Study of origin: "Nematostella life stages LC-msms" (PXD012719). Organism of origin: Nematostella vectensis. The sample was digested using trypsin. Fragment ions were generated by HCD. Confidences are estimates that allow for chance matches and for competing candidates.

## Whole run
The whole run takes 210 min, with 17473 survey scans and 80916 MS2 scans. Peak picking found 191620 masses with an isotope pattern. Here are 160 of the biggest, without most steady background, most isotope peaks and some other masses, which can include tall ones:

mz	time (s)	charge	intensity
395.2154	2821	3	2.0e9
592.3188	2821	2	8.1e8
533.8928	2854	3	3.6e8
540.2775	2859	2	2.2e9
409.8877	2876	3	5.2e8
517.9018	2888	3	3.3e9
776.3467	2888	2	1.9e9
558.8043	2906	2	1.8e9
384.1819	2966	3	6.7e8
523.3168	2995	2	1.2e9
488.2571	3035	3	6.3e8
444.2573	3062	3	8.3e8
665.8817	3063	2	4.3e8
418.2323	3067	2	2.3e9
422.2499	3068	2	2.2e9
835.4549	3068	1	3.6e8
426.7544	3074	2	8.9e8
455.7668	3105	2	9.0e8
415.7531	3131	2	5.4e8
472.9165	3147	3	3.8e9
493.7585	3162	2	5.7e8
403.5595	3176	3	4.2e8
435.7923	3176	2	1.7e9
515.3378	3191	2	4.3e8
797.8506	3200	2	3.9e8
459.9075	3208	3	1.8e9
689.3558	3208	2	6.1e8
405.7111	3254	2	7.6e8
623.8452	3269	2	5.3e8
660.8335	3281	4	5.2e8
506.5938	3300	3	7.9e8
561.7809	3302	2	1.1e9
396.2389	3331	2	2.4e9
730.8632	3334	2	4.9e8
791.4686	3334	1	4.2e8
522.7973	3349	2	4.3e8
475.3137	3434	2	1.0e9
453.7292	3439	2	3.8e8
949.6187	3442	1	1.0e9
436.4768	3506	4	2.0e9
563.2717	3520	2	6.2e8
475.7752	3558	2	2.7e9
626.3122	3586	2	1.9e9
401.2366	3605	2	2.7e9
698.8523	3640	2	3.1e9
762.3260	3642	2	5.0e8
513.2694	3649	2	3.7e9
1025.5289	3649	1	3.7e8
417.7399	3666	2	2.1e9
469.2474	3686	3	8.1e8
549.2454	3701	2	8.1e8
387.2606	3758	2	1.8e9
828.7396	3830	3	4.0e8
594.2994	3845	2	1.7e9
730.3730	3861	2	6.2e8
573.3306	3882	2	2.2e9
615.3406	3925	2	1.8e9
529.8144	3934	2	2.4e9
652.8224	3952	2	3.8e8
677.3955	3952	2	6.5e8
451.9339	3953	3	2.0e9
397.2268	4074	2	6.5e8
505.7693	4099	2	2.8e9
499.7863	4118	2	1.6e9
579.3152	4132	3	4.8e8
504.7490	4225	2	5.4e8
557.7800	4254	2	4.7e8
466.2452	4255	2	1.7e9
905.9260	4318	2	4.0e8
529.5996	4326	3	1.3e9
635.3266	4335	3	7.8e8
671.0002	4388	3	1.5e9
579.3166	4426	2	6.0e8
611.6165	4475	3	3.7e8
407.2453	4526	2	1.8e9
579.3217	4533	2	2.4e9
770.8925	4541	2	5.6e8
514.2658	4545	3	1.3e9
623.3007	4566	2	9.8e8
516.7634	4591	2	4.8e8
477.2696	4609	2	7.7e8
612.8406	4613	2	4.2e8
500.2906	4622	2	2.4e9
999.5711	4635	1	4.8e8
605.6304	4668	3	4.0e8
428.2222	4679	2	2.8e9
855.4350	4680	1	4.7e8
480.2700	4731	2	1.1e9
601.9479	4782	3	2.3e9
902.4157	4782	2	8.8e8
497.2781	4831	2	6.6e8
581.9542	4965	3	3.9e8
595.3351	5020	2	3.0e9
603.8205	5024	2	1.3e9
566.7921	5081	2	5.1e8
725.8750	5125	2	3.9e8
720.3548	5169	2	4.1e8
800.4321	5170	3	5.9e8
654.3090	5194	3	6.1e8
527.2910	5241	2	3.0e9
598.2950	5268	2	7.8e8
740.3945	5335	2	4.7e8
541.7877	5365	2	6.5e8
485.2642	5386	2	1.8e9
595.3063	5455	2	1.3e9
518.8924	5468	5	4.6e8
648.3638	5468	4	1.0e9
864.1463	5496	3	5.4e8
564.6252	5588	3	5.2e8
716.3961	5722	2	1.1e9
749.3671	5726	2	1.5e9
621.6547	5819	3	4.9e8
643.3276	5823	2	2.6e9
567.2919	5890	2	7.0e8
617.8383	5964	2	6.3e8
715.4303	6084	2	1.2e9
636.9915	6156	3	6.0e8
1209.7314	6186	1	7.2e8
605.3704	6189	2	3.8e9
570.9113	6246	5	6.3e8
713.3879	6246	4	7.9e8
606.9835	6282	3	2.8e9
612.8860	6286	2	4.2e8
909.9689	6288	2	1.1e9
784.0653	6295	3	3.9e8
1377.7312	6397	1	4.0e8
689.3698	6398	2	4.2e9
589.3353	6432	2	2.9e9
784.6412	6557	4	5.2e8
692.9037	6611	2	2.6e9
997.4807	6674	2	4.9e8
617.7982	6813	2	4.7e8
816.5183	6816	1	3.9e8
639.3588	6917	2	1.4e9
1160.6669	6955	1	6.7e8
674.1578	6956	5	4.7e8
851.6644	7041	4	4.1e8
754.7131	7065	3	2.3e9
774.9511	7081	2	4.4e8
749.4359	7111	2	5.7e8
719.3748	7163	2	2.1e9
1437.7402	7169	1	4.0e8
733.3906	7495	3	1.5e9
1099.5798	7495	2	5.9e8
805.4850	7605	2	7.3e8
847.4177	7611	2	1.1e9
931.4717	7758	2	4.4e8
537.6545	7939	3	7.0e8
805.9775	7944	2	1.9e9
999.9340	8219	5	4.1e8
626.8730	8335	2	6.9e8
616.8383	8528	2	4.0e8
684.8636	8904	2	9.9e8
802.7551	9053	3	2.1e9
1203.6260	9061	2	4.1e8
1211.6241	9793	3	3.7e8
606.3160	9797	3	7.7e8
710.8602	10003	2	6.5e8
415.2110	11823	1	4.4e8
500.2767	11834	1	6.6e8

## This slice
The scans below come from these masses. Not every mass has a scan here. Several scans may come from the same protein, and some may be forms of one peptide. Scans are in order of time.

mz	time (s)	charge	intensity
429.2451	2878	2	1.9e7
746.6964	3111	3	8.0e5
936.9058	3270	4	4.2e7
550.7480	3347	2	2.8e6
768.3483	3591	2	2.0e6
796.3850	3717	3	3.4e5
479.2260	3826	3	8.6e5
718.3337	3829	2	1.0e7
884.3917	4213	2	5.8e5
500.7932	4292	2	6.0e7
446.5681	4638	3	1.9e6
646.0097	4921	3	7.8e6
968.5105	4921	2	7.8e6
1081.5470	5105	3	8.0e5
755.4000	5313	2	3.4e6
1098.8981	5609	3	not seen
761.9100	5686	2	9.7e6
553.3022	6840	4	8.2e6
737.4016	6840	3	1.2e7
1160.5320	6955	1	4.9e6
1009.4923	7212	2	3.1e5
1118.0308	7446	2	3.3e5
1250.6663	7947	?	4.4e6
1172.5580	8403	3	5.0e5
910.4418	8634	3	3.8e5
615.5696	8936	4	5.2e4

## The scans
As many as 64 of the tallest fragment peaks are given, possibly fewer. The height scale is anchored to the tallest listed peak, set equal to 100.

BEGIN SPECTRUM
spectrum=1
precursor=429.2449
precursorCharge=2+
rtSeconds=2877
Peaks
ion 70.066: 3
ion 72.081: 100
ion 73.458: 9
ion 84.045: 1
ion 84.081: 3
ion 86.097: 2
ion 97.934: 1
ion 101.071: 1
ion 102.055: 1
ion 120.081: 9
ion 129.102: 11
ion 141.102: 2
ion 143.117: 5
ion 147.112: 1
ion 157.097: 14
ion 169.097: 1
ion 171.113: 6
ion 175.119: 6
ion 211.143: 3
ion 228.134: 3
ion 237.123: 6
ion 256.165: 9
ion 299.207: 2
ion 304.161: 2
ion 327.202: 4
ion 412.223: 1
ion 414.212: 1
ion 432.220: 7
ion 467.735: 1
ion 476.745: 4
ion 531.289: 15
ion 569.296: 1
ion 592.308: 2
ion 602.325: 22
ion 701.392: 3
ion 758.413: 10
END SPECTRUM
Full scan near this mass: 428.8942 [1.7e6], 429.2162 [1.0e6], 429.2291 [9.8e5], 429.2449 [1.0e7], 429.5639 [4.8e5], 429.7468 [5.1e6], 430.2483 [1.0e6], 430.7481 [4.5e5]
Marked peaks:
175.119: y1 +R
304.161: y2 +E
432.220: y3 +Q
531.289: y4 +V
602.325: y5 +A
701.392: y6 +V
758.413: y7 +G
157.097: b2 +VG
256.165: b3 +V
327.202: b4 +A
414.212: y3-H2O
129.102: a2
299.207: a4
143.117: internal VA-CO
171.113: internal VA
228.134: internal VQ
72.081: immonium V
84.045: immonium E-H2O
101.071: immonium Q
102.055: immonium E
Rank 1: VGVAVQER, probability 99%

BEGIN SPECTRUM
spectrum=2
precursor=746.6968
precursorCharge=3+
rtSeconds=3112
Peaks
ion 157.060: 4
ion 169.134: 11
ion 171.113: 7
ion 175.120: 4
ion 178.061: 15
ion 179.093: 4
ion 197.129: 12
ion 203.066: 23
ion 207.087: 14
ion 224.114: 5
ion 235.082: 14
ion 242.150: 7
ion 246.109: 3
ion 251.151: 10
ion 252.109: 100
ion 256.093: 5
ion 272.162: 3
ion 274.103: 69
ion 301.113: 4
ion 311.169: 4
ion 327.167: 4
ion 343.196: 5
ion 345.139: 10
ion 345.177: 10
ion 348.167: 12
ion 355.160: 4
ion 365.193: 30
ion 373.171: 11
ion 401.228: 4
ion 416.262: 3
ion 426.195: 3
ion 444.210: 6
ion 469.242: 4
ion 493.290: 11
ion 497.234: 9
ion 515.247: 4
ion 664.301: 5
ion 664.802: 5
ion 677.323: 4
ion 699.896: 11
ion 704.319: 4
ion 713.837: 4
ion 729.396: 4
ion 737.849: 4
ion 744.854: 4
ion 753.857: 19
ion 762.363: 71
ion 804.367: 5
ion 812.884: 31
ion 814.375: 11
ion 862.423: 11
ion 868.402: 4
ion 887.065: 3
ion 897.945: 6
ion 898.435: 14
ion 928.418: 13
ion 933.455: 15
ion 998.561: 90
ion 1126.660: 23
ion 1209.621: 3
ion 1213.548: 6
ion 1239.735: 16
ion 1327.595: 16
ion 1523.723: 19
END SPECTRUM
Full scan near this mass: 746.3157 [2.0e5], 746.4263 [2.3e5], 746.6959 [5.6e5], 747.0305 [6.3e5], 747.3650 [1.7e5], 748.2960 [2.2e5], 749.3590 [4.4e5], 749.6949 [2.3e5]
Marked peaks:
677.323: y7
814.375: y8 +H
928.418: y9 +N
1213.548: y12 +GEV
1327.595: y13 +N
664.301: y13²⁺
713.837: y14²⁺ +V
1523.723: y15 +P
762.363: y15²⁺
812.884: y16²⁺ +T
862.423: y17²⁺ +V
897.945: y18²⁺ +A
933.455: y19²⁺ +A
203.066: b2 +SD
274.103: b3 +A
373.171: b4 +V
444.210: b5 +A
515.247: b6 +A
753.857: y15-NH3²⁺
804.367: y16-NH3²⁺
256.093: b3-H2O
355.160: b4-H2O
426.195: b5-H2O
497.234: b6-H2O
246.109: a3
345.177: a4
169.134: internal PV-CO
171.113: internal AV
197.129: internal PV
224.114: internal NH-CO
242.150: internal AVA
252.109: internal NH
272.162: internal AVT
301.113: internal NGE
311.169: internal PVN
343.196: internal AAVT
664.802: y13²⁺ 13C
Rank 1: SDAVAAVTPVNGEVNHNSSNGAK, probability 99%

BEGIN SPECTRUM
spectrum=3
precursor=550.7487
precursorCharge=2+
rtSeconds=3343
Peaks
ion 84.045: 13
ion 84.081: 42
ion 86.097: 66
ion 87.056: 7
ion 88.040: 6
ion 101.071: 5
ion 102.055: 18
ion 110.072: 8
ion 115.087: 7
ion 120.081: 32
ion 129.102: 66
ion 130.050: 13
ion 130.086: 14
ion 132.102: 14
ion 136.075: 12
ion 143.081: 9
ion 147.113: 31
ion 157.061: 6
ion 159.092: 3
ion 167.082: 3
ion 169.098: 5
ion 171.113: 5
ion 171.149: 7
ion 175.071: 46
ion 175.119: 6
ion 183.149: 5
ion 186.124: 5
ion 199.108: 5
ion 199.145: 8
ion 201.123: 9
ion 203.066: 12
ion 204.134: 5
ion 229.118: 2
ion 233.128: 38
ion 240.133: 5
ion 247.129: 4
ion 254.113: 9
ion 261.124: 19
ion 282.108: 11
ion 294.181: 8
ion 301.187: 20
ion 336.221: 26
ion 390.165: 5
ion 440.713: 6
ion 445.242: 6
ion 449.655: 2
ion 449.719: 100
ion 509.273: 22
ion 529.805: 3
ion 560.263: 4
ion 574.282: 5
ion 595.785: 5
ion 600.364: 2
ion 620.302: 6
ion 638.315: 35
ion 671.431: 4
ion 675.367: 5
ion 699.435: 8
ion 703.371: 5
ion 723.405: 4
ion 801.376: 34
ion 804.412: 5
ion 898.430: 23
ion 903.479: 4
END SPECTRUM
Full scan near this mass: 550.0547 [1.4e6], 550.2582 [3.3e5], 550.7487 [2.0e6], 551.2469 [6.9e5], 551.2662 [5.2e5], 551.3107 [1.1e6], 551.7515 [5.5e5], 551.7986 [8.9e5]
Marked peaks:
147.113: y1 +K
294.181: y2 +F
509.273: y5 +GGT
638.315: y6 +E
801.376: y7 +Y
898.430: y8 +P
449.719: y8²⁺
203.066: b2 +DS
129.102: y1-H2O
130.086: y1-NH3
620.302: y6-H2O
440.713: y8-H2O²⁺
282.108: b3-H2O
88.040: a1
175.071: a2
233.128: internal PY-CO
261.124: internal PY
390.165: internal PYE
84.045: immonium E-H2O
84.081: immonium K-NH3
102.055: immonium E
120.081: immonium F
136.075: immonium Y
Rank 1: DSPYEGGTFK, probability 99%

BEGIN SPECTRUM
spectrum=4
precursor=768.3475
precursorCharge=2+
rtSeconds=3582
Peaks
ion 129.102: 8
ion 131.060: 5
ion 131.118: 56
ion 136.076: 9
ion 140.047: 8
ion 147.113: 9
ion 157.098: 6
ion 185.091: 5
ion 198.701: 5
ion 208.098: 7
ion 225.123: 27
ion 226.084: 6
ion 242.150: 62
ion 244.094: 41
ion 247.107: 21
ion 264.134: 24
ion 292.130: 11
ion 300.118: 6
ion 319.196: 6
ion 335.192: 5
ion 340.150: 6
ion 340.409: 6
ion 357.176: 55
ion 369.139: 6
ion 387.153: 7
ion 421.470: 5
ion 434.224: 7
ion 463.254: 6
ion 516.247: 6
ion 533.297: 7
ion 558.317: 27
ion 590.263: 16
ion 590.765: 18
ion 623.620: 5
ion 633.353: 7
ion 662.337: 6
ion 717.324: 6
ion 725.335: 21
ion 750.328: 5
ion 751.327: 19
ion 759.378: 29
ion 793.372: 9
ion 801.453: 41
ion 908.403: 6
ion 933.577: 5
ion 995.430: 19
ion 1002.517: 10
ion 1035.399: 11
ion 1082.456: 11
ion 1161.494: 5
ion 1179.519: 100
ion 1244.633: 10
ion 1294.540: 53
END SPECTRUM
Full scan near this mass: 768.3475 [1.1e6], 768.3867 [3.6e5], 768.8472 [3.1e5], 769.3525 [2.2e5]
Marked peaks:
147.113: y1 +K
319.196: y3 +TA
434.224: y4 +D
533.297: y5 +V
662.337: y6 +E
793.372: y7 +M
908.403: y8 +D
995.430: y9 +S
1082.456: y10 +S
1179.519: y11 +P
590.263: y11²⁺
1294.540: y12 +D
242.150: b2 +LQ
357.176: b3 +D
129.102: y1-H2O
1161.494: y11-H2O
225.123: b2-NH3
340.150: b3-NH3
157.098: internal PS-CO
185.091: internal PS
244.094: internal QD
300.118: internal DPS
387.153: internal DPSS
590.765: y11²⁺ 13C
Rank 1: LQDPSSDMEVDTAK, probability 99%

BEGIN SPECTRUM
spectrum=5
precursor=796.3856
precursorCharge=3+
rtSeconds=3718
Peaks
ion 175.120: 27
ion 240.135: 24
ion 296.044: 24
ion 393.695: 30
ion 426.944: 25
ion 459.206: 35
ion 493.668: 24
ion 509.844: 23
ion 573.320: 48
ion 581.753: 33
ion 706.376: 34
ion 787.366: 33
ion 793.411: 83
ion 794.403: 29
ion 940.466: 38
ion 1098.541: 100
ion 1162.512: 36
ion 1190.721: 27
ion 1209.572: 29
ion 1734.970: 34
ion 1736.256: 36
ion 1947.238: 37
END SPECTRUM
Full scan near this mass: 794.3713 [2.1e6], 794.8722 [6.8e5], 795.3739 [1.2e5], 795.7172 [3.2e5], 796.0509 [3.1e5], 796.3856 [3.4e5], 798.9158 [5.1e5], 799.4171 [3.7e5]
Marked peaks: no assignments
Rank 1: unassigned

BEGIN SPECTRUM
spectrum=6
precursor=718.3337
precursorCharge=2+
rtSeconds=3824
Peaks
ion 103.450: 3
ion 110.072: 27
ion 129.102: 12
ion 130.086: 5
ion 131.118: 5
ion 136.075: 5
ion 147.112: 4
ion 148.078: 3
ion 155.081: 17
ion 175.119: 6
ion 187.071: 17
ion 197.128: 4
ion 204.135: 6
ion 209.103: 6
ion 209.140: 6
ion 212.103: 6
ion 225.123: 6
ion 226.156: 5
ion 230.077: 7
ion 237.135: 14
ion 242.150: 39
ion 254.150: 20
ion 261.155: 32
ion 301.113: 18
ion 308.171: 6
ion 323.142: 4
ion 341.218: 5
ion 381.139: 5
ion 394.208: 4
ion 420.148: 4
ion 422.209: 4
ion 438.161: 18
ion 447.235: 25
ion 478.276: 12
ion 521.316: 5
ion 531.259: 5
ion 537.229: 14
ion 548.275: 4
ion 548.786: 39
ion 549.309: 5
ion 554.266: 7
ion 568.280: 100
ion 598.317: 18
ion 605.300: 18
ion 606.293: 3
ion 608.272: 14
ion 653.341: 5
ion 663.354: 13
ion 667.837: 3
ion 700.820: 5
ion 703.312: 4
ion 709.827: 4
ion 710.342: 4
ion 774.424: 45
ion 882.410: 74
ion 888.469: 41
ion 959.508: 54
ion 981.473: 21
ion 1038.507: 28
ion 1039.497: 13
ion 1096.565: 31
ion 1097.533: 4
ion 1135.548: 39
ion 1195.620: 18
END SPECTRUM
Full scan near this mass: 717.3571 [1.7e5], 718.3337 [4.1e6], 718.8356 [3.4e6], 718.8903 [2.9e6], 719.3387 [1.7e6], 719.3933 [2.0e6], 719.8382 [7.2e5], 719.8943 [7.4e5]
Marked peaks:
147.112: y1 +K
204.135: y2 +G
261.155: y3 +G
447.235: y4 +W
548.275: y5 +T
605.300: y6 +G
882.410: y8 +YN
981.473: y9 +V
1038.507: y10 +G
1135.548: y11 +P
568.280: y11²⁺
187.071: b2 +AD
301.113: b3 +N
554.266: b6 +PGV
129.102: y1-H2O
130.086: y1-NH3
531.259: y5-NH3
381.139: b4-NH3
438.161: b5-NH3
537.229: b6-NH3
709.827: prec-NH3²⁺
155.081: internal PG
212.103: internal NP
230.077: internal DN
254.150: internal PGV
136.075: immonium Y
Rank 1: ADNPGVYNGTWGGK, probability 99%
Likely interfering peptide: IQVHANPFLQNR/2 at m/z 718.89, with y1 175.119, b2 242.150, b3 341.218, b4 478.276, b6 663.354, y6 774.424, y7 888.469, y8 959.508, y9 1096.565

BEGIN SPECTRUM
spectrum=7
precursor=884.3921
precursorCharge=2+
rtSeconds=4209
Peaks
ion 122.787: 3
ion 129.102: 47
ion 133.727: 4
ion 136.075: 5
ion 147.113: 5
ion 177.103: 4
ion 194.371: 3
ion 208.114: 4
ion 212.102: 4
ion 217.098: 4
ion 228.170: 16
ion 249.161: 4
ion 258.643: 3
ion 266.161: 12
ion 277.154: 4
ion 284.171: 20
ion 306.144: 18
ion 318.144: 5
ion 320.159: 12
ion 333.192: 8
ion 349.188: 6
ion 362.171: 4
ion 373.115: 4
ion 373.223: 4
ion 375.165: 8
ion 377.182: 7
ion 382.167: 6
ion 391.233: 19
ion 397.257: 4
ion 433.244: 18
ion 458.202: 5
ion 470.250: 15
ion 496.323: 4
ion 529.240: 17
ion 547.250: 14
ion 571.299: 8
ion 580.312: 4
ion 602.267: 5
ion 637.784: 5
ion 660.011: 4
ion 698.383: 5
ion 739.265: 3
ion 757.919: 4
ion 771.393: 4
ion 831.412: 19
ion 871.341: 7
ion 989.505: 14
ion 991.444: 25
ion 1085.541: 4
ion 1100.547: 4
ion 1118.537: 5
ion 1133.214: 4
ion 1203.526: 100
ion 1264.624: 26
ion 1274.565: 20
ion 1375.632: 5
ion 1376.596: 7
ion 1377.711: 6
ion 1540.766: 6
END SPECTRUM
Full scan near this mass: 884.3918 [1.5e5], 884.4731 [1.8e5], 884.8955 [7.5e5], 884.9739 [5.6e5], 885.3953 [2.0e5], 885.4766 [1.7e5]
Marked peaks:
147.113: y1 +K
333.192: y2 +W
470.250: y3 +H
571.299: y4 +T
831.412: y6 +PY
991.444: y7 +C(cam)
1203.526: y9 +PD
602.267: y9²⁺
1274.565: y10 +A
637.784: y10²⁺
306.144: b3 +TGF
129.102: y1-H2O
375.165: b4-H2O
547.250: b6-H2O
362.171: internal PYT
373.115: internal PDC(cam)
136.075: immonium Y
Rank 1: TGFSTAPDC(cam)PYTHWK, probability 99%

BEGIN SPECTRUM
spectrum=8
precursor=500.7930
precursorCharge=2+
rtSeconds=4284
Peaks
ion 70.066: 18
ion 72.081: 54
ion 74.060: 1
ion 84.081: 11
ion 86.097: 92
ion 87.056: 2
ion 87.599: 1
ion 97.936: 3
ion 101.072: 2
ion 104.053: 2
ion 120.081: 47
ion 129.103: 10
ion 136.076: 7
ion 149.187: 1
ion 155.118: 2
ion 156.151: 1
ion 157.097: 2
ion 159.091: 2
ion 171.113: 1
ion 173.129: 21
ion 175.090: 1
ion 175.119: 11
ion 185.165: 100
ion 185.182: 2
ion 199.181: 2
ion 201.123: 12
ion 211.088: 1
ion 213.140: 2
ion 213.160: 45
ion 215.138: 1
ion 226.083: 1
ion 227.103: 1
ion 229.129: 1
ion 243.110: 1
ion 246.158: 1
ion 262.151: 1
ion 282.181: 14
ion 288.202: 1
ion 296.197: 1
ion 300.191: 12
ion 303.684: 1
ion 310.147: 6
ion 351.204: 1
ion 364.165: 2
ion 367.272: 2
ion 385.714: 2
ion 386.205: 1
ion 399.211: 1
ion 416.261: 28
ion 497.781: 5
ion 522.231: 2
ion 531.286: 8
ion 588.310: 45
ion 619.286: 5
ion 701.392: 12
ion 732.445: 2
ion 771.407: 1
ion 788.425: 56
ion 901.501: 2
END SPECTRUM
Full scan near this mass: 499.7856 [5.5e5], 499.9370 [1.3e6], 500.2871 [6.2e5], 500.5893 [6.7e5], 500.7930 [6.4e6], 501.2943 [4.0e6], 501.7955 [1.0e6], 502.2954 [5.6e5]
Marked peaks:
175.119: y1 +R
288.202: y2 +L
531.286: y4 +EN
788.425: y6 +KE
901.501: y7 +I
213.160: b2 +VI
385.714: y6-H2O²⁺
386.205: y6-NH3²⁺
185.165: a2
72.081: immonium V
84.081: immonium K-NH3
86.097: immonium L/I
87.056: immonium N
Rank 1: VIKEENLR, probability 40%

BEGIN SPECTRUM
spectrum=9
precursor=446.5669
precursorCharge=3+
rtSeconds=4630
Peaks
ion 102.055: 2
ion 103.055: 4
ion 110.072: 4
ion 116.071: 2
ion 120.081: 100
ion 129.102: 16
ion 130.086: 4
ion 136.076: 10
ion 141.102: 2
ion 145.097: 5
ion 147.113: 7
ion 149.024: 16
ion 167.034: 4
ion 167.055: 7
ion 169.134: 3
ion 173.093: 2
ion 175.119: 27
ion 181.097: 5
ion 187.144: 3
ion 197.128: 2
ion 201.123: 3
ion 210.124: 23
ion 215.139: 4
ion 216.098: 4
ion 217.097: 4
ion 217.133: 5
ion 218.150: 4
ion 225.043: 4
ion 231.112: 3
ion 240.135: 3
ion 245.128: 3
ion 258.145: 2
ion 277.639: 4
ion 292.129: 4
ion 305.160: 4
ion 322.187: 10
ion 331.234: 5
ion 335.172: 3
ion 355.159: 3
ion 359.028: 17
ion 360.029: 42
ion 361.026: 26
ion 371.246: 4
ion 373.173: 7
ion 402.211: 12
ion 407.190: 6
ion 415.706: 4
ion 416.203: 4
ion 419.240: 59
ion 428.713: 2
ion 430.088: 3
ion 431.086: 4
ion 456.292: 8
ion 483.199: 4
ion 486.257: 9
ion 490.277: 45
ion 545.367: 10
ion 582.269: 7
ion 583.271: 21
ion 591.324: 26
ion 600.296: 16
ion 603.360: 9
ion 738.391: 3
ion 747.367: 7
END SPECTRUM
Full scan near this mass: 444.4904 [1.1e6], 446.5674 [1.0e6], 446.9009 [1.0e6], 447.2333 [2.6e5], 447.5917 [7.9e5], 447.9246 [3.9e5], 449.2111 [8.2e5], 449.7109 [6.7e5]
Marked peaks:
175.119: y1 +R
322.187: y2 +F
419.240: y3 +P
210.124: y3²⁺
490.277: y4 +A
591.324: y5 +T
738.391: y6 +F
258.145: b2 +KE
373.173: b3 +D
486.257: b4 +L
600.296: b5 +N
747.367: b6 +F
305.160: y2-NH3
402.211: y3-NH3
240.135: b2-H2O
355.159: b3-H2O
583.271: b5-NH3
415.706: b7-H2O²⁺
145.097: internal TA-CO
173.093: internal TA
217.133: internal PF-CO
245.128: internal PF
102.055: immonium E
120.081: immonium F
Rank 1: KEDLNFTAPFR, probability 99%

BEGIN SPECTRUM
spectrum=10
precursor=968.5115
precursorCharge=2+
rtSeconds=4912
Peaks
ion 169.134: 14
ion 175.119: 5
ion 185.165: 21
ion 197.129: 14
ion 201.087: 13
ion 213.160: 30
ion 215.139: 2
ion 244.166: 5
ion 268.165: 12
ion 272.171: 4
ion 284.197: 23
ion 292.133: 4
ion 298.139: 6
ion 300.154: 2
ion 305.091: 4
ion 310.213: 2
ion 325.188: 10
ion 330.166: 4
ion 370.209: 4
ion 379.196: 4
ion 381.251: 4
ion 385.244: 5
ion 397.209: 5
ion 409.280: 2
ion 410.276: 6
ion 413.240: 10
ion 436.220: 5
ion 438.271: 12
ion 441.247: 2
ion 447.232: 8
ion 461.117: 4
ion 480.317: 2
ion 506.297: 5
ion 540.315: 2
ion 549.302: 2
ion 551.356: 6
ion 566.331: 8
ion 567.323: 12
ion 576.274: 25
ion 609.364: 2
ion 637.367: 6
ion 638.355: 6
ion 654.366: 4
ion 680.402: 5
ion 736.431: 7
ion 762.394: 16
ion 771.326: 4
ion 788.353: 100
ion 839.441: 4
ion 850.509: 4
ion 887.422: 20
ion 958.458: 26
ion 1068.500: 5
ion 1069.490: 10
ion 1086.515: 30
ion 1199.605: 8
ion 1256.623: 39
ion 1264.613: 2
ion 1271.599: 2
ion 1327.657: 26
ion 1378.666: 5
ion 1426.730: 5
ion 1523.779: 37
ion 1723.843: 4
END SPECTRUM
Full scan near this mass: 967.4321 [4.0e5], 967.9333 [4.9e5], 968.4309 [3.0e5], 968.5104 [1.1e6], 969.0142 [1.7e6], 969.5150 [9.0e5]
Marked peaks:
175.119: y1 +R
447.232: y4 +SNA
576.274: y5 +E
788.353: y7 +PD
887.422: y8 +V
958.458: y9 +A
1086.515: y10 +Q
1199.605: y11 +I
1256.623: y12 +G
1327.657: y13 +A
1426.730: y14 +V
1523.779: y15 +P
762.394: y15²⁺
213.160: b2 +LV
284.197: b3 +A
413.240: b4 +E
609.364: b6 +PV
680.402: b7 +A
850.509: b9 +GI
771.326: y7-NH3
1068.500: y10-H2O
1069.490: y10-NH3
185.165: a2
385.244: a4
169.134: internal PV-CO
197.129: internal PV
201.087: internal AE
268.165: internal PVA
298.139: internal AEP
300.154: internal VAE
325.188: internal PVAG
370.209: internal AGIQ
397.209: internal VAEP
438.271: internal PVAGI
566.331: internal PVAGIQ
Rank 1: LVAEPVAGIQAVPDESNAR, probability 99%

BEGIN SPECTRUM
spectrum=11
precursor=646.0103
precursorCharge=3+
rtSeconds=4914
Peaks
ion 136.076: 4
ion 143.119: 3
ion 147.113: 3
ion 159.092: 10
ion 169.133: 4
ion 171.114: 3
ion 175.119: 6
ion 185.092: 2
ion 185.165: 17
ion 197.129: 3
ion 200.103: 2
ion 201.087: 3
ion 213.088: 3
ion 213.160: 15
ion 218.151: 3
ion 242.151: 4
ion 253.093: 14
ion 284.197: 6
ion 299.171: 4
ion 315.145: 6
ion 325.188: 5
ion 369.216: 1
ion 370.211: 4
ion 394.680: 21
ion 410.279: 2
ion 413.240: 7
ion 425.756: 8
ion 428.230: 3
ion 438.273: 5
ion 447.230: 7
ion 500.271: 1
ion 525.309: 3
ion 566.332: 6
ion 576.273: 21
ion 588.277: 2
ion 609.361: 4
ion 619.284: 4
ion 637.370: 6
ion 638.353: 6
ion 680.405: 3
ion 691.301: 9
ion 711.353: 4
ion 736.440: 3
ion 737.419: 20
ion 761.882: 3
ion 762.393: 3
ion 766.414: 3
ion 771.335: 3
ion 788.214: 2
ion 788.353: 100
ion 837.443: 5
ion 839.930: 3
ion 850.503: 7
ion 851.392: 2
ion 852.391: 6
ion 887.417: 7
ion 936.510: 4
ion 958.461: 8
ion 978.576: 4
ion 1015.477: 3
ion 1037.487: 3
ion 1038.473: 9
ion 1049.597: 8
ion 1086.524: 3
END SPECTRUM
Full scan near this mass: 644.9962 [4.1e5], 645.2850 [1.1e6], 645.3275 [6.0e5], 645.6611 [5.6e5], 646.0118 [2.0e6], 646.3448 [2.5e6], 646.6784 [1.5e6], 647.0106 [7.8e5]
Same neutral mass as scan 10, at another charge and at about the same time. The peaks in common include that scan's y1, y4, y5, y7, y8, y9, y10 and y15²⁺.
Marked peaks:
175.119: y1 +R
447.230: y4 +SNA
576.273: y5 +E
691.301: y6 +D
788.353: y7 +P
394.680: y7²⁺
887.417: y8 +V
958.461: y9 +A
1086.524: y10 +Q
762.393: y15²⁺
213.160: b2 +LV
284.197: b3 +A
413.240: b4 +E
609.361: b6 +PV
680.405: b7 +A
737.419: b8 +G
850.503: b9 +I
1049.597: b11 +QA
771.335: y7-NH3
185.165: a2
143.119: internal VA-CO
169.133: internal PV-CO
171.114: internal VA
185.092: internal PD-CO
197.129: internal PV
200.103: internal QA
201.087: internal AE
213.088: internal PD
242.151: internal IQ
299.171: internal GIQ
325.188: internal PVAG
370.211: internal AGIQ
438.273: internal PVAGI
566.332: internal PVAGIQ
Rank 1: LVAEPVAGIQAVPDESNAR, probability 99%

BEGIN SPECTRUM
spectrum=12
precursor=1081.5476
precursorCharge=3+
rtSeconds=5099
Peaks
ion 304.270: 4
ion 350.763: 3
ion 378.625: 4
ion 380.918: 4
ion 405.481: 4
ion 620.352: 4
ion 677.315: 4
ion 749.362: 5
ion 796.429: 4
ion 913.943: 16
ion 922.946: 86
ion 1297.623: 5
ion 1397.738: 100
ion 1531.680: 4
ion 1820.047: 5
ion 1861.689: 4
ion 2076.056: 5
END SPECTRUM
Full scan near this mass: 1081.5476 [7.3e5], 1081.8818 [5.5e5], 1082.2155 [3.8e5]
Marked peaks:
922.946: y16²⁺
1397.738: b12
913.943: y16-H2O²⁺
Rank 1: VIKEENLRDVSNPSTLAC(cam)LNAMLHHHSR with an M+1 precursor, probability 55%

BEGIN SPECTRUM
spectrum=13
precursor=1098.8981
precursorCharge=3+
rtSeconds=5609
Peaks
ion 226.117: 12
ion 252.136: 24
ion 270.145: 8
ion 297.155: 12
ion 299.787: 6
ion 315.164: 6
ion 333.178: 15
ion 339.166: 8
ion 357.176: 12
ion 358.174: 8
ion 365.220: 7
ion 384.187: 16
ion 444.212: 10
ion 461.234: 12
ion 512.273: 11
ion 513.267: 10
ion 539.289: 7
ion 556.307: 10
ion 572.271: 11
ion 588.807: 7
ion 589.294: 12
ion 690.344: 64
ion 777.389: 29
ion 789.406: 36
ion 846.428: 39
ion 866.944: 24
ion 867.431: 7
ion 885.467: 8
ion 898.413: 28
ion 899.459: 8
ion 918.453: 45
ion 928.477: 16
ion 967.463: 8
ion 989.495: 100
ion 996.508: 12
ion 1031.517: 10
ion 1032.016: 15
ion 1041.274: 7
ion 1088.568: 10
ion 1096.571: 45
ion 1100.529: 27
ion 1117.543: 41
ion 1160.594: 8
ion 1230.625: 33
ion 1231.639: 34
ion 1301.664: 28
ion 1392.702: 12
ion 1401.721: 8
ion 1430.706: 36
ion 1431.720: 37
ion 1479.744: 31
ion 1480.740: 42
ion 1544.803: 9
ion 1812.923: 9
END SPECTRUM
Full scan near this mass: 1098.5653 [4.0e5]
Marked peaks:
333.178: y3 +GEK
461.234: y4 +Q
589.294: y5 +Q
690.344: y6 +T
789.406: y7 +V
918.453: y8 +E
989.495: y9 +A
1117.543: y10 +Q
1230.625: y11 +L
1301.664: y12 +A
1430.706: y13 +E
1812.923: y17
556.307: b6
928.477: b10
513.267: b11²⁺ +P
1096.571: b12 +A
1392.702: b16
1479.744: b17 +S
1031.517: b23²⁺
315.164: y3-H2O
444.212: y4-NH3
572.271: y5-NH3
1100.529: y10-NH3
539.289: b6-NH3
270.145: b6-NH3²⁺
588.807: b13-NH3²⁺
226.117: internal APG
297.155: internal APGA
357.176: internal PSAT
358.174: internal TQQ
384.187: internal PGAAS
512.273: internal PATIE
1032.016: b23²⁺ 13C
1231.639: y11 13C
1431.720: y13 13C
1480.740: b17 13C
Rank 1: AKPSATPSSTPAPGAASPATIEALQAEVTQQGEK with an M+3 precursor, probability 99%

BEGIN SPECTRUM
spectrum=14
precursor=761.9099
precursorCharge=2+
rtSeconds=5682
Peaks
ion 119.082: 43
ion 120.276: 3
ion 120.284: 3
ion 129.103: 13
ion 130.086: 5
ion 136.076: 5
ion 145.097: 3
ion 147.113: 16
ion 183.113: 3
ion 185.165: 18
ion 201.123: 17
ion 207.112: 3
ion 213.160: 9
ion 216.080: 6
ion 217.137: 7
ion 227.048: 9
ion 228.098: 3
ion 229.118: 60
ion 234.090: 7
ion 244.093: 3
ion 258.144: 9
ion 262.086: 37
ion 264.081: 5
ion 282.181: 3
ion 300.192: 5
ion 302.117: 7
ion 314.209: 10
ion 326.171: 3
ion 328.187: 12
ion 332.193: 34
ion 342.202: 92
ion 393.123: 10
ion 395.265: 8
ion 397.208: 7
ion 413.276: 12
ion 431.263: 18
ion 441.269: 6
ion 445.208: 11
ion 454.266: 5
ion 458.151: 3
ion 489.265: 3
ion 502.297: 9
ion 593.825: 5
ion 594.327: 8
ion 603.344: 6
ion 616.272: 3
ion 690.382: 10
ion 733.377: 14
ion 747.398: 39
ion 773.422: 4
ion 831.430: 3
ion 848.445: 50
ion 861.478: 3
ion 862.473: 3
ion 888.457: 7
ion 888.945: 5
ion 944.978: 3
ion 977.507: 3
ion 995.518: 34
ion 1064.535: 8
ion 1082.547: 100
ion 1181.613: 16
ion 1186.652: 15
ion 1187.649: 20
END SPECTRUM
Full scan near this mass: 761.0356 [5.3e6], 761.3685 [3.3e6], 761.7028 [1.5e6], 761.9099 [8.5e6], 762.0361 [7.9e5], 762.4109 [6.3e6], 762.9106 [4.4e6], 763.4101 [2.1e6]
Marked peaks:
147.113: y1 +K
332.193: y3 +GQ
431.263: y4 +V
502.297: y5 +A
603.344: y6 +T
690.382: y7 +S
747.398: y8 +G
848.445: y9 +T
995.518: y10 +F
1082.547: y11 +S
1181.613: y12 +V
229.118: b2 +ID
342.202: b3 +L
441.269: b4 +V
129.103: y1-H2O
130.086: y1-NH3
258.144: y2-NH3
977.507: y10-H2O
1064.535: y11-H2O
201.123: a2
314.209: a3
413.276: a4
185.165: internal LV-CO
213.160: internal LV
282.181: internal LVS-H2O
300.192: internal LVS
328.187: internal DLV
Rank 1: IDLVSFTGSTAVGQK, probability 99%

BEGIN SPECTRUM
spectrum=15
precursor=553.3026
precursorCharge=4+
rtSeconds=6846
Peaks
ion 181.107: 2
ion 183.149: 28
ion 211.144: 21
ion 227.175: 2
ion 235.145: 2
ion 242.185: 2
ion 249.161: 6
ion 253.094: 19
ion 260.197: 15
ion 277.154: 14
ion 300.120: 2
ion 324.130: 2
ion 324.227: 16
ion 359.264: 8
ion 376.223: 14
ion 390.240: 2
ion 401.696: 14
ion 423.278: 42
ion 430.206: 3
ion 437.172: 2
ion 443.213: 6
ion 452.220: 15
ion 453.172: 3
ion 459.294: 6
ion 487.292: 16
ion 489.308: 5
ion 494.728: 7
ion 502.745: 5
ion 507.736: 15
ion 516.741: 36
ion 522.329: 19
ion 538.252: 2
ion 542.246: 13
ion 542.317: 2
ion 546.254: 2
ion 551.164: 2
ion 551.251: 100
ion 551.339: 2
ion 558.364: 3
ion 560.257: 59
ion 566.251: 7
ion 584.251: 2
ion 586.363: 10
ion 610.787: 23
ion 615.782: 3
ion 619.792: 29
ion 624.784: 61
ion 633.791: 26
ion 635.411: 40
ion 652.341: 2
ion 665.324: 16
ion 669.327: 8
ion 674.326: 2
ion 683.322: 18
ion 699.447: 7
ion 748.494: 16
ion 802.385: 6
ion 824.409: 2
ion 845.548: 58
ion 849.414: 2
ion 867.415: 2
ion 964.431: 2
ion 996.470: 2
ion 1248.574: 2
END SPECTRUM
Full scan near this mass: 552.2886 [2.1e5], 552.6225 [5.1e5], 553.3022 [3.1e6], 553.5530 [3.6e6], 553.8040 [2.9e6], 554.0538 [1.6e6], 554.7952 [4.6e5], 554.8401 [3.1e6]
Marked peaks:
260.197: y2 +LK
359.264: y3 +V
522.329: y4 +Y
635.411: y5 +L
748.494: y6 +I
845.548: y7 +P
423.278: y7²⁺
253.094: b2 +HD
324.130: b3 +A
453.172: b4 +E
566.251: b5 +I
665.324: b6 +V
802.385: b7 +H
401.696: b7²⁺
452.220: b8²⁺ +T
516.741: b9²⁺ +E
560.257: b10²⁺ +S
633.791: b11²⁺ +F
683.322: b12²⁺ +V
242.185: y2-H2O
443.213: b8-H2O²⁺
507.736: b9-H2O²⁺
551.251: b10-H2O²⁺
1248.574: b11-H2O
624.784: b11-H2O²⁺
674.326: b12-H2O²⁺
183.149: internal PI-CO
211.144: internal PI
227.175: internal IL
249.161: internal LY-CO
277.154: internal LY
324.227: internal PIL
376.223: internal LYV
390.240: internal ILY
487.292: internal PILY
489.308: internal ILYV
586.363: internal PILYV
699.447: internal PILYVL
Rank 1: HDAEIVHTESFVPILYVLK, probability 99%

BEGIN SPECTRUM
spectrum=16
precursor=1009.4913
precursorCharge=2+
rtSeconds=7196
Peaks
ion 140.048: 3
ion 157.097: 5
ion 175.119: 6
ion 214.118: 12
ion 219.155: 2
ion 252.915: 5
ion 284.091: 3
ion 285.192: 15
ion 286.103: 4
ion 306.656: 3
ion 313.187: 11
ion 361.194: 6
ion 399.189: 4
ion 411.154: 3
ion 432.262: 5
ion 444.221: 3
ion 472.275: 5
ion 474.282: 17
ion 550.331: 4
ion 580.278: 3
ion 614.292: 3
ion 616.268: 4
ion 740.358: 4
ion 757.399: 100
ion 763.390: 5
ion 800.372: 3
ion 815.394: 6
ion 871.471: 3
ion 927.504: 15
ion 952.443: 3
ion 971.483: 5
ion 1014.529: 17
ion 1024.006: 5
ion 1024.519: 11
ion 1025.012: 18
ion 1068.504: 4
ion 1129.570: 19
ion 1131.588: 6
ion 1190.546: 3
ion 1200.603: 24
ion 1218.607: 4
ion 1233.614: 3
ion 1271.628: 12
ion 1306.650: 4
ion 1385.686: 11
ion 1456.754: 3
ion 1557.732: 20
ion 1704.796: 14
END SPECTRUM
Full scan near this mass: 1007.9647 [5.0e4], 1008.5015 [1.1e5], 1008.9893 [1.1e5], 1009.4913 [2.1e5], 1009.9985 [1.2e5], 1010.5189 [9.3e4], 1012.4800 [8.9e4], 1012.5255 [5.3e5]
Marked peaks:
175.119: y1 +R
361.194: y2 +W
474.282: y3 +I
757.399: y6 +PAD
927.504: y8 +GI
1014.529: y9 +S
1129.570: y10 +D
1200.603: y11 +A
1271.628: y12 +A
1385.686: y13 +N
1557.732: y15 +GD
1704.796: y16 +F
157.097: b2 +GV
214.118: b3 +G
313.187: b4 +V
971.483: y19-H2O²⁺
614.292: b7-H2O
285.192: a4
Rank 1: GVGVFGDNAADSGIPADIWR with an M+1 precursor, probability 99%

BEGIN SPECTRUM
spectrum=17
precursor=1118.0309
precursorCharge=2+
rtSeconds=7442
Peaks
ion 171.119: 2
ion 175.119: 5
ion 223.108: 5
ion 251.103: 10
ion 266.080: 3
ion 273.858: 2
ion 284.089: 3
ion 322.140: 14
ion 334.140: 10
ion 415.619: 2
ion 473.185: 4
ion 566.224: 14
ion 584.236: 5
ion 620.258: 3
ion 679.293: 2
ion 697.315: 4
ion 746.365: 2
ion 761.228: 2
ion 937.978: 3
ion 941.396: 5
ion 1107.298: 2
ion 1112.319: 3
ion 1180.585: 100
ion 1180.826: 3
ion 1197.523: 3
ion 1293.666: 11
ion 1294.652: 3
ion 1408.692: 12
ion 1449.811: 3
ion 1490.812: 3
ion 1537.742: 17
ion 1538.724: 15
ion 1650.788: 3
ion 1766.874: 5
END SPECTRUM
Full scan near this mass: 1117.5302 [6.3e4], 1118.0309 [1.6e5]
Marked peaks:
175.119: y1 +R
1180.585: y10
1293.666: y11 +I
1408.692: y12 +D
1537.742: y13 +E
251.103: b2 +SY
322.140: b3 +A
584.236: b5 +FD
697.315: b6 +I
941.396: b8 +ED
566.224: b5-H2O
223.108: a2
334.140: internal AFD
473.185: internal DIED
Rank 1: SYAFDIEDIPTSSEYLEVR with an M+1 precursor, probability 90%

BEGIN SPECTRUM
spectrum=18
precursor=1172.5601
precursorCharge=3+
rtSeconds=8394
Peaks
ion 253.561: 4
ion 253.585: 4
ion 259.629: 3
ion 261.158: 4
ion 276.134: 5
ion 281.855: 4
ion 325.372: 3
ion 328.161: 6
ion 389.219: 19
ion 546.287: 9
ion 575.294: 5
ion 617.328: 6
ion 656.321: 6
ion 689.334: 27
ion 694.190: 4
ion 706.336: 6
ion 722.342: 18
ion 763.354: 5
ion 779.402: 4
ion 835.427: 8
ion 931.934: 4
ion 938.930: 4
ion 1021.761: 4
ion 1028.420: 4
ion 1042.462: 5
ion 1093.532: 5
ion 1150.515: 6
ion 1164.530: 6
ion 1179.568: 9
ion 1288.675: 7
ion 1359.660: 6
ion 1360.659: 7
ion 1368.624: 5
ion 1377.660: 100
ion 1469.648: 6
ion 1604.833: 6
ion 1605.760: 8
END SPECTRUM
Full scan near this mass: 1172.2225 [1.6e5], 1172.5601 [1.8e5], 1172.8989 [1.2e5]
Marked peaks:
722.342: y8
835.427: y9 +I
1179.568: y13
1377.660: y15 +PT
689.334: y15²⁺
1469.648: y30²⁺
261.158: b2 +LF
389.219: b3 +Q
575.294: b4 +W
706.336: b5 +M
763.354: b6 +G
1359.660: y15-H2O
276.134: internal FQ
328.161: internal NVN
1360.659: y15-H2O 13C
Rank 1: LFQWMGPM(ox)GSDC(cam)GIVNVNIPTSGAEIGGAFGGEK with an M+3 precursor, probability 65% or LFQWMGPM(ox)GSDC(cam)GIVNVN(deam)IPTSGAEIGGAFGGEK with an M+2 precursor, probability 15%

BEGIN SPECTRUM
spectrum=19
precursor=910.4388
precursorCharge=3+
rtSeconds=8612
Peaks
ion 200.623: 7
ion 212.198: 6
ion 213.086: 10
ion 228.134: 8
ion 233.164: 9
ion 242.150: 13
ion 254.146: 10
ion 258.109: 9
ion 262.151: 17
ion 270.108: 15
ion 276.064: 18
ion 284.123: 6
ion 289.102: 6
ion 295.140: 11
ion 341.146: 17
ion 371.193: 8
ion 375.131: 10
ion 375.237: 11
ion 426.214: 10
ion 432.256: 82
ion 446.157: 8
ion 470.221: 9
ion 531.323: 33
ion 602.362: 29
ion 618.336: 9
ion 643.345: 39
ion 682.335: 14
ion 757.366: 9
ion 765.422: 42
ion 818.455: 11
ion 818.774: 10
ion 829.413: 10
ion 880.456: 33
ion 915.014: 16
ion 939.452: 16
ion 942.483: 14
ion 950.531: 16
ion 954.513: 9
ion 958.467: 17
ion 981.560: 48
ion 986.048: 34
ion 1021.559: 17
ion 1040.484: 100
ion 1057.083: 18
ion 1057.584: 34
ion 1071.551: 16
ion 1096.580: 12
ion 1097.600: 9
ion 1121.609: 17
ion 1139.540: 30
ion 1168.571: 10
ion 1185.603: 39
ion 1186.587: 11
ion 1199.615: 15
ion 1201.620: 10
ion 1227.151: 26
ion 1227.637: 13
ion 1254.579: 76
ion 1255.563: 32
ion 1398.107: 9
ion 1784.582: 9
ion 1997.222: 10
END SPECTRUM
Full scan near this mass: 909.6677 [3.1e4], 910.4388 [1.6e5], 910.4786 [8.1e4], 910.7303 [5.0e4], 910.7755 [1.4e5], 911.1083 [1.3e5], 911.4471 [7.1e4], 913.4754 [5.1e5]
Marked peaks:
262.151: y2 +SR
375.237: y3 +L
432.256: y4 +G
531.323: y5 +V
602.362: y6 +A
765.422: y7 +Y
880.456: y8 +D
1040.484: y9 +C(cam)
1139.540: y10 +V
1254.579: y11 +D
643.345: b6
829.413: b8 +GE
942.483: b9 +I
1199.615: b11 +QE
757.366: y13-NH3²⁺
233.164: a2
228.134: internal AVG
242.150: internal IQ
258.109: internal QE
276.064: internal C(cam)D
284.123: internal PEG
371.193: internal EIQ
375.131: internal DVC(cam)
Rank 1: IFPEGVGEIQEYIDVC(cam)DYAVGLSR, probability 99%

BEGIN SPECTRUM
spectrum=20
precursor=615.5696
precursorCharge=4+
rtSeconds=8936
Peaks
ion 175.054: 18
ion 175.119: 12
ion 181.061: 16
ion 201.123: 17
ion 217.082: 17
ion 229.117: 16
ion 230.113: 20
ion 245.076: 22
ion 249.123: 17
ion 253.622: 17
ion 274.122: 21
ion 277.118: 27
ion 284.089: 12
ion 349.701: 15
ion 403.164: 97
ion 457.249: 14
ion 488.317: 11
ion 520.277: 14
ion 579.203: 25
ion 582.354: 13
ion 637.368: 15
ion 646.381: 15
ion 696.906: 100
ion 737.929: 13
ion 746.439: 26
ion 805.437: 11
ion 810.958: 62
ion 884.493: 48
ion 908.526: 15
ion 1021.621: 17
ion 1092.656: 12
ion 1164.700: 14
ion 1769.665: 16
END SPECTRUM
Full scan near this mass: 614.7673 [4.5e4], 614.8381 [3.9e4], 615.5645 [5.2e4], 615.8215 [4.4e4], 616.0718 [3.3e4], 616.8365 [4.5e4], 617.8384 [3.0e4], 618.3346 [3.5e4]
Marked peaks:
908.526: y7
1021.621: y8 +L
1092.656: y9 +A
582.354: y10²⁺ +A
646.381: y11²⁺ +Q
696.906: y12²⁺ +T
746.439: y13²⁺ +V
810.958: y14²⁺ +E
884.493: y15²⁺ +F
245.076: b2 +DE
579.203: b5 +GNY
637.368: y11-H2O²⁺
737.929: y13-NH3²⁺
284.089: b3-H2O
217.082: a2
201.123: internal VT
229.117: internal EV
230.113: internal TQ
249.123: internal FT
277.118: internal FE
Rank 1: DEGNYIFEVTQAALFRPFTIK, probability 99%

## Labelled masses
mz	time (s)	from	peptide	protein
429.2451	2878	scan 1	VGVAVQER	aldehyde dehydrogenase (NAD(+)) (A7SXC6)
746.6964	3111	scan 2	SDAVAAVTPVNGEVNHNSSNGAK	type I protein arginine methyltransferase (A7RLI7)
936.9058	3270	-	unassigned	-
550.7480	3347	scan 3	DSPYEGGTFK	UBC core domain-containing protein (A7S6Q0)
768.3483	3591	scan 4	LQDPSSDMEVDTAK	type I protein arginine methyltransferase (A7RLI7)
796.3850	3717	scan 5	unassigned	-
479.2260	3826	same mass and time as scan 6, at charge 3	ADNPGVYNGTWGGK	aldehyde dehydrogenase (NAD(+)) (A7SXC6)
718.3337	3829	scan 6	ADNPGVYNGTWGGK	aldehyde dehydrogenase (NAD(+)) (A7SXC6)
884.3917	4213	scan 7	TGFSTAPDC(cam)PYTHWK	type I protein arginine methyltransferase (A7RLI7)
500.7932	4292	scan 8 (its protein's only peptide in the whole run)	VIKEENLR (only a guess)	HTH HARE-type domain-containing protein (A7RVH9), if the peptide is right (rests on one peptide)
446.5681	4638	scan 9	KEDLNFTAPFR	type I protein arginine methyltransferase (A7RLI7)
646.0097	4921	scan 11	LVAEPVAGIQAVPDESNAR	UBC core domain-containing protein (A7S6Q0)
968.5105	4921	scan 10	LVAEPVAGIQAVPDESNAR	UBC core domain-containing protein (A7S6Q0)
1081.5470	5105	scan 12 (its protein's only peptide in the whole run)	VIKEENLRDVSNPSTLAC(cam)LNAMLHHHSR with an M+1 precursor (uncertain)	HTH HARE-type domain-containing protein (A7RVH9), if the peptide is right (rests on one peptide)
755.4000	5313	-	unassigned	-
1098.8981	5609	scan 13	AKPSATPSSTPAPGAASPATIEALQAEVTQQGEK with an M+3 precursor	Methionine--tRNA ligase, cytoplasmic (A7SPM9)
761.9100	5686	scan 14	IDLVSFTGSTAVGQK	aldehyde dehydrogenase (NAD(+)) (A7SXC6)
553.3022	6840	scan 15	HDAEIVHTESFVPILYVLK	aldehyde dehydrogenase (NAD(+)) (A7SXC6)
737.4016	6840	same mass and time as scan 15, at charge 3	HDAEIVHTESFVPILYVLK	aldehyde dehydrogenase (NAD(+)) (A7SXC6)
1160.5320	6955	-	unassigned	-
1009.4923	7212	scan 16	GVGVFGDNAADSGIPADIWR with an M+1 precursor	Methionine--tRNA ligase, cytoplasmic (A7SPM9)
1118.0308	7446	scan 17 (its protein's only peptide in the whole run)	SYAFDIEDIPTSSEYLEVR with an M+1 precursor	DNA polymerase (A7SAB6) (rests on one peptide)
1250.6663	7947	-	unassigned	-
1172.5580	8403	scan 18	LFQWMGPM(ox)GSDC(cam)GIVNVNIPTSGAEIGGAFGGEK with an M+3 precursor (uncertain)	aldehyde dehydrogenase (NAD(+)) (A7SXC6), if the peptide is right
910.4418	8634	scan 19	IFPEGVGEIQEYIDVC(cam)DYAVGLSR	aldehyde dehydrogenase (NAD(+)) (A7SXC6)
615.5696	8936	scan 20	DEGNYIFEVTQAALFRPFTIK	Uncharacterized protein (A7RYG2)

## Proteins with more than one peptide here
- Scans 1, 6, 14, 15 and 19: 5 peptides of aldehyde dehydrogenase (NAD(+)) (NEMVEDRAFT_v1g175287, A7SXC6). These scans cover residues 53-66, 143-166, 271-293 and 426-444 of its 546 residues. Scan 18 may belong here too.
- Scans 2, 4, 7 and 9: 4 peptides of type I protein arginine methyltransferase (NEMVEDRAFT_v1g179399, A7RLI7). These scans cover residues 10-46, 271-281 and 308-322 of its 380 residues.
- Scans 3, 10 and 11: 2 peptides of UBC core domain-containing protein (NEMVEDRAFT_v1g137658, A7S6Q0). These scans cover residues 17-35 and 46-55 of its 153 residues.
- Scans 13 and 16: 2 peptides of Methionine--tRNA ligase, cytoplasmic (NEMVEDRAFT_v1g10320, A7SPM9). These scans cover residues 337-356 and 565-598 of its 646 residues.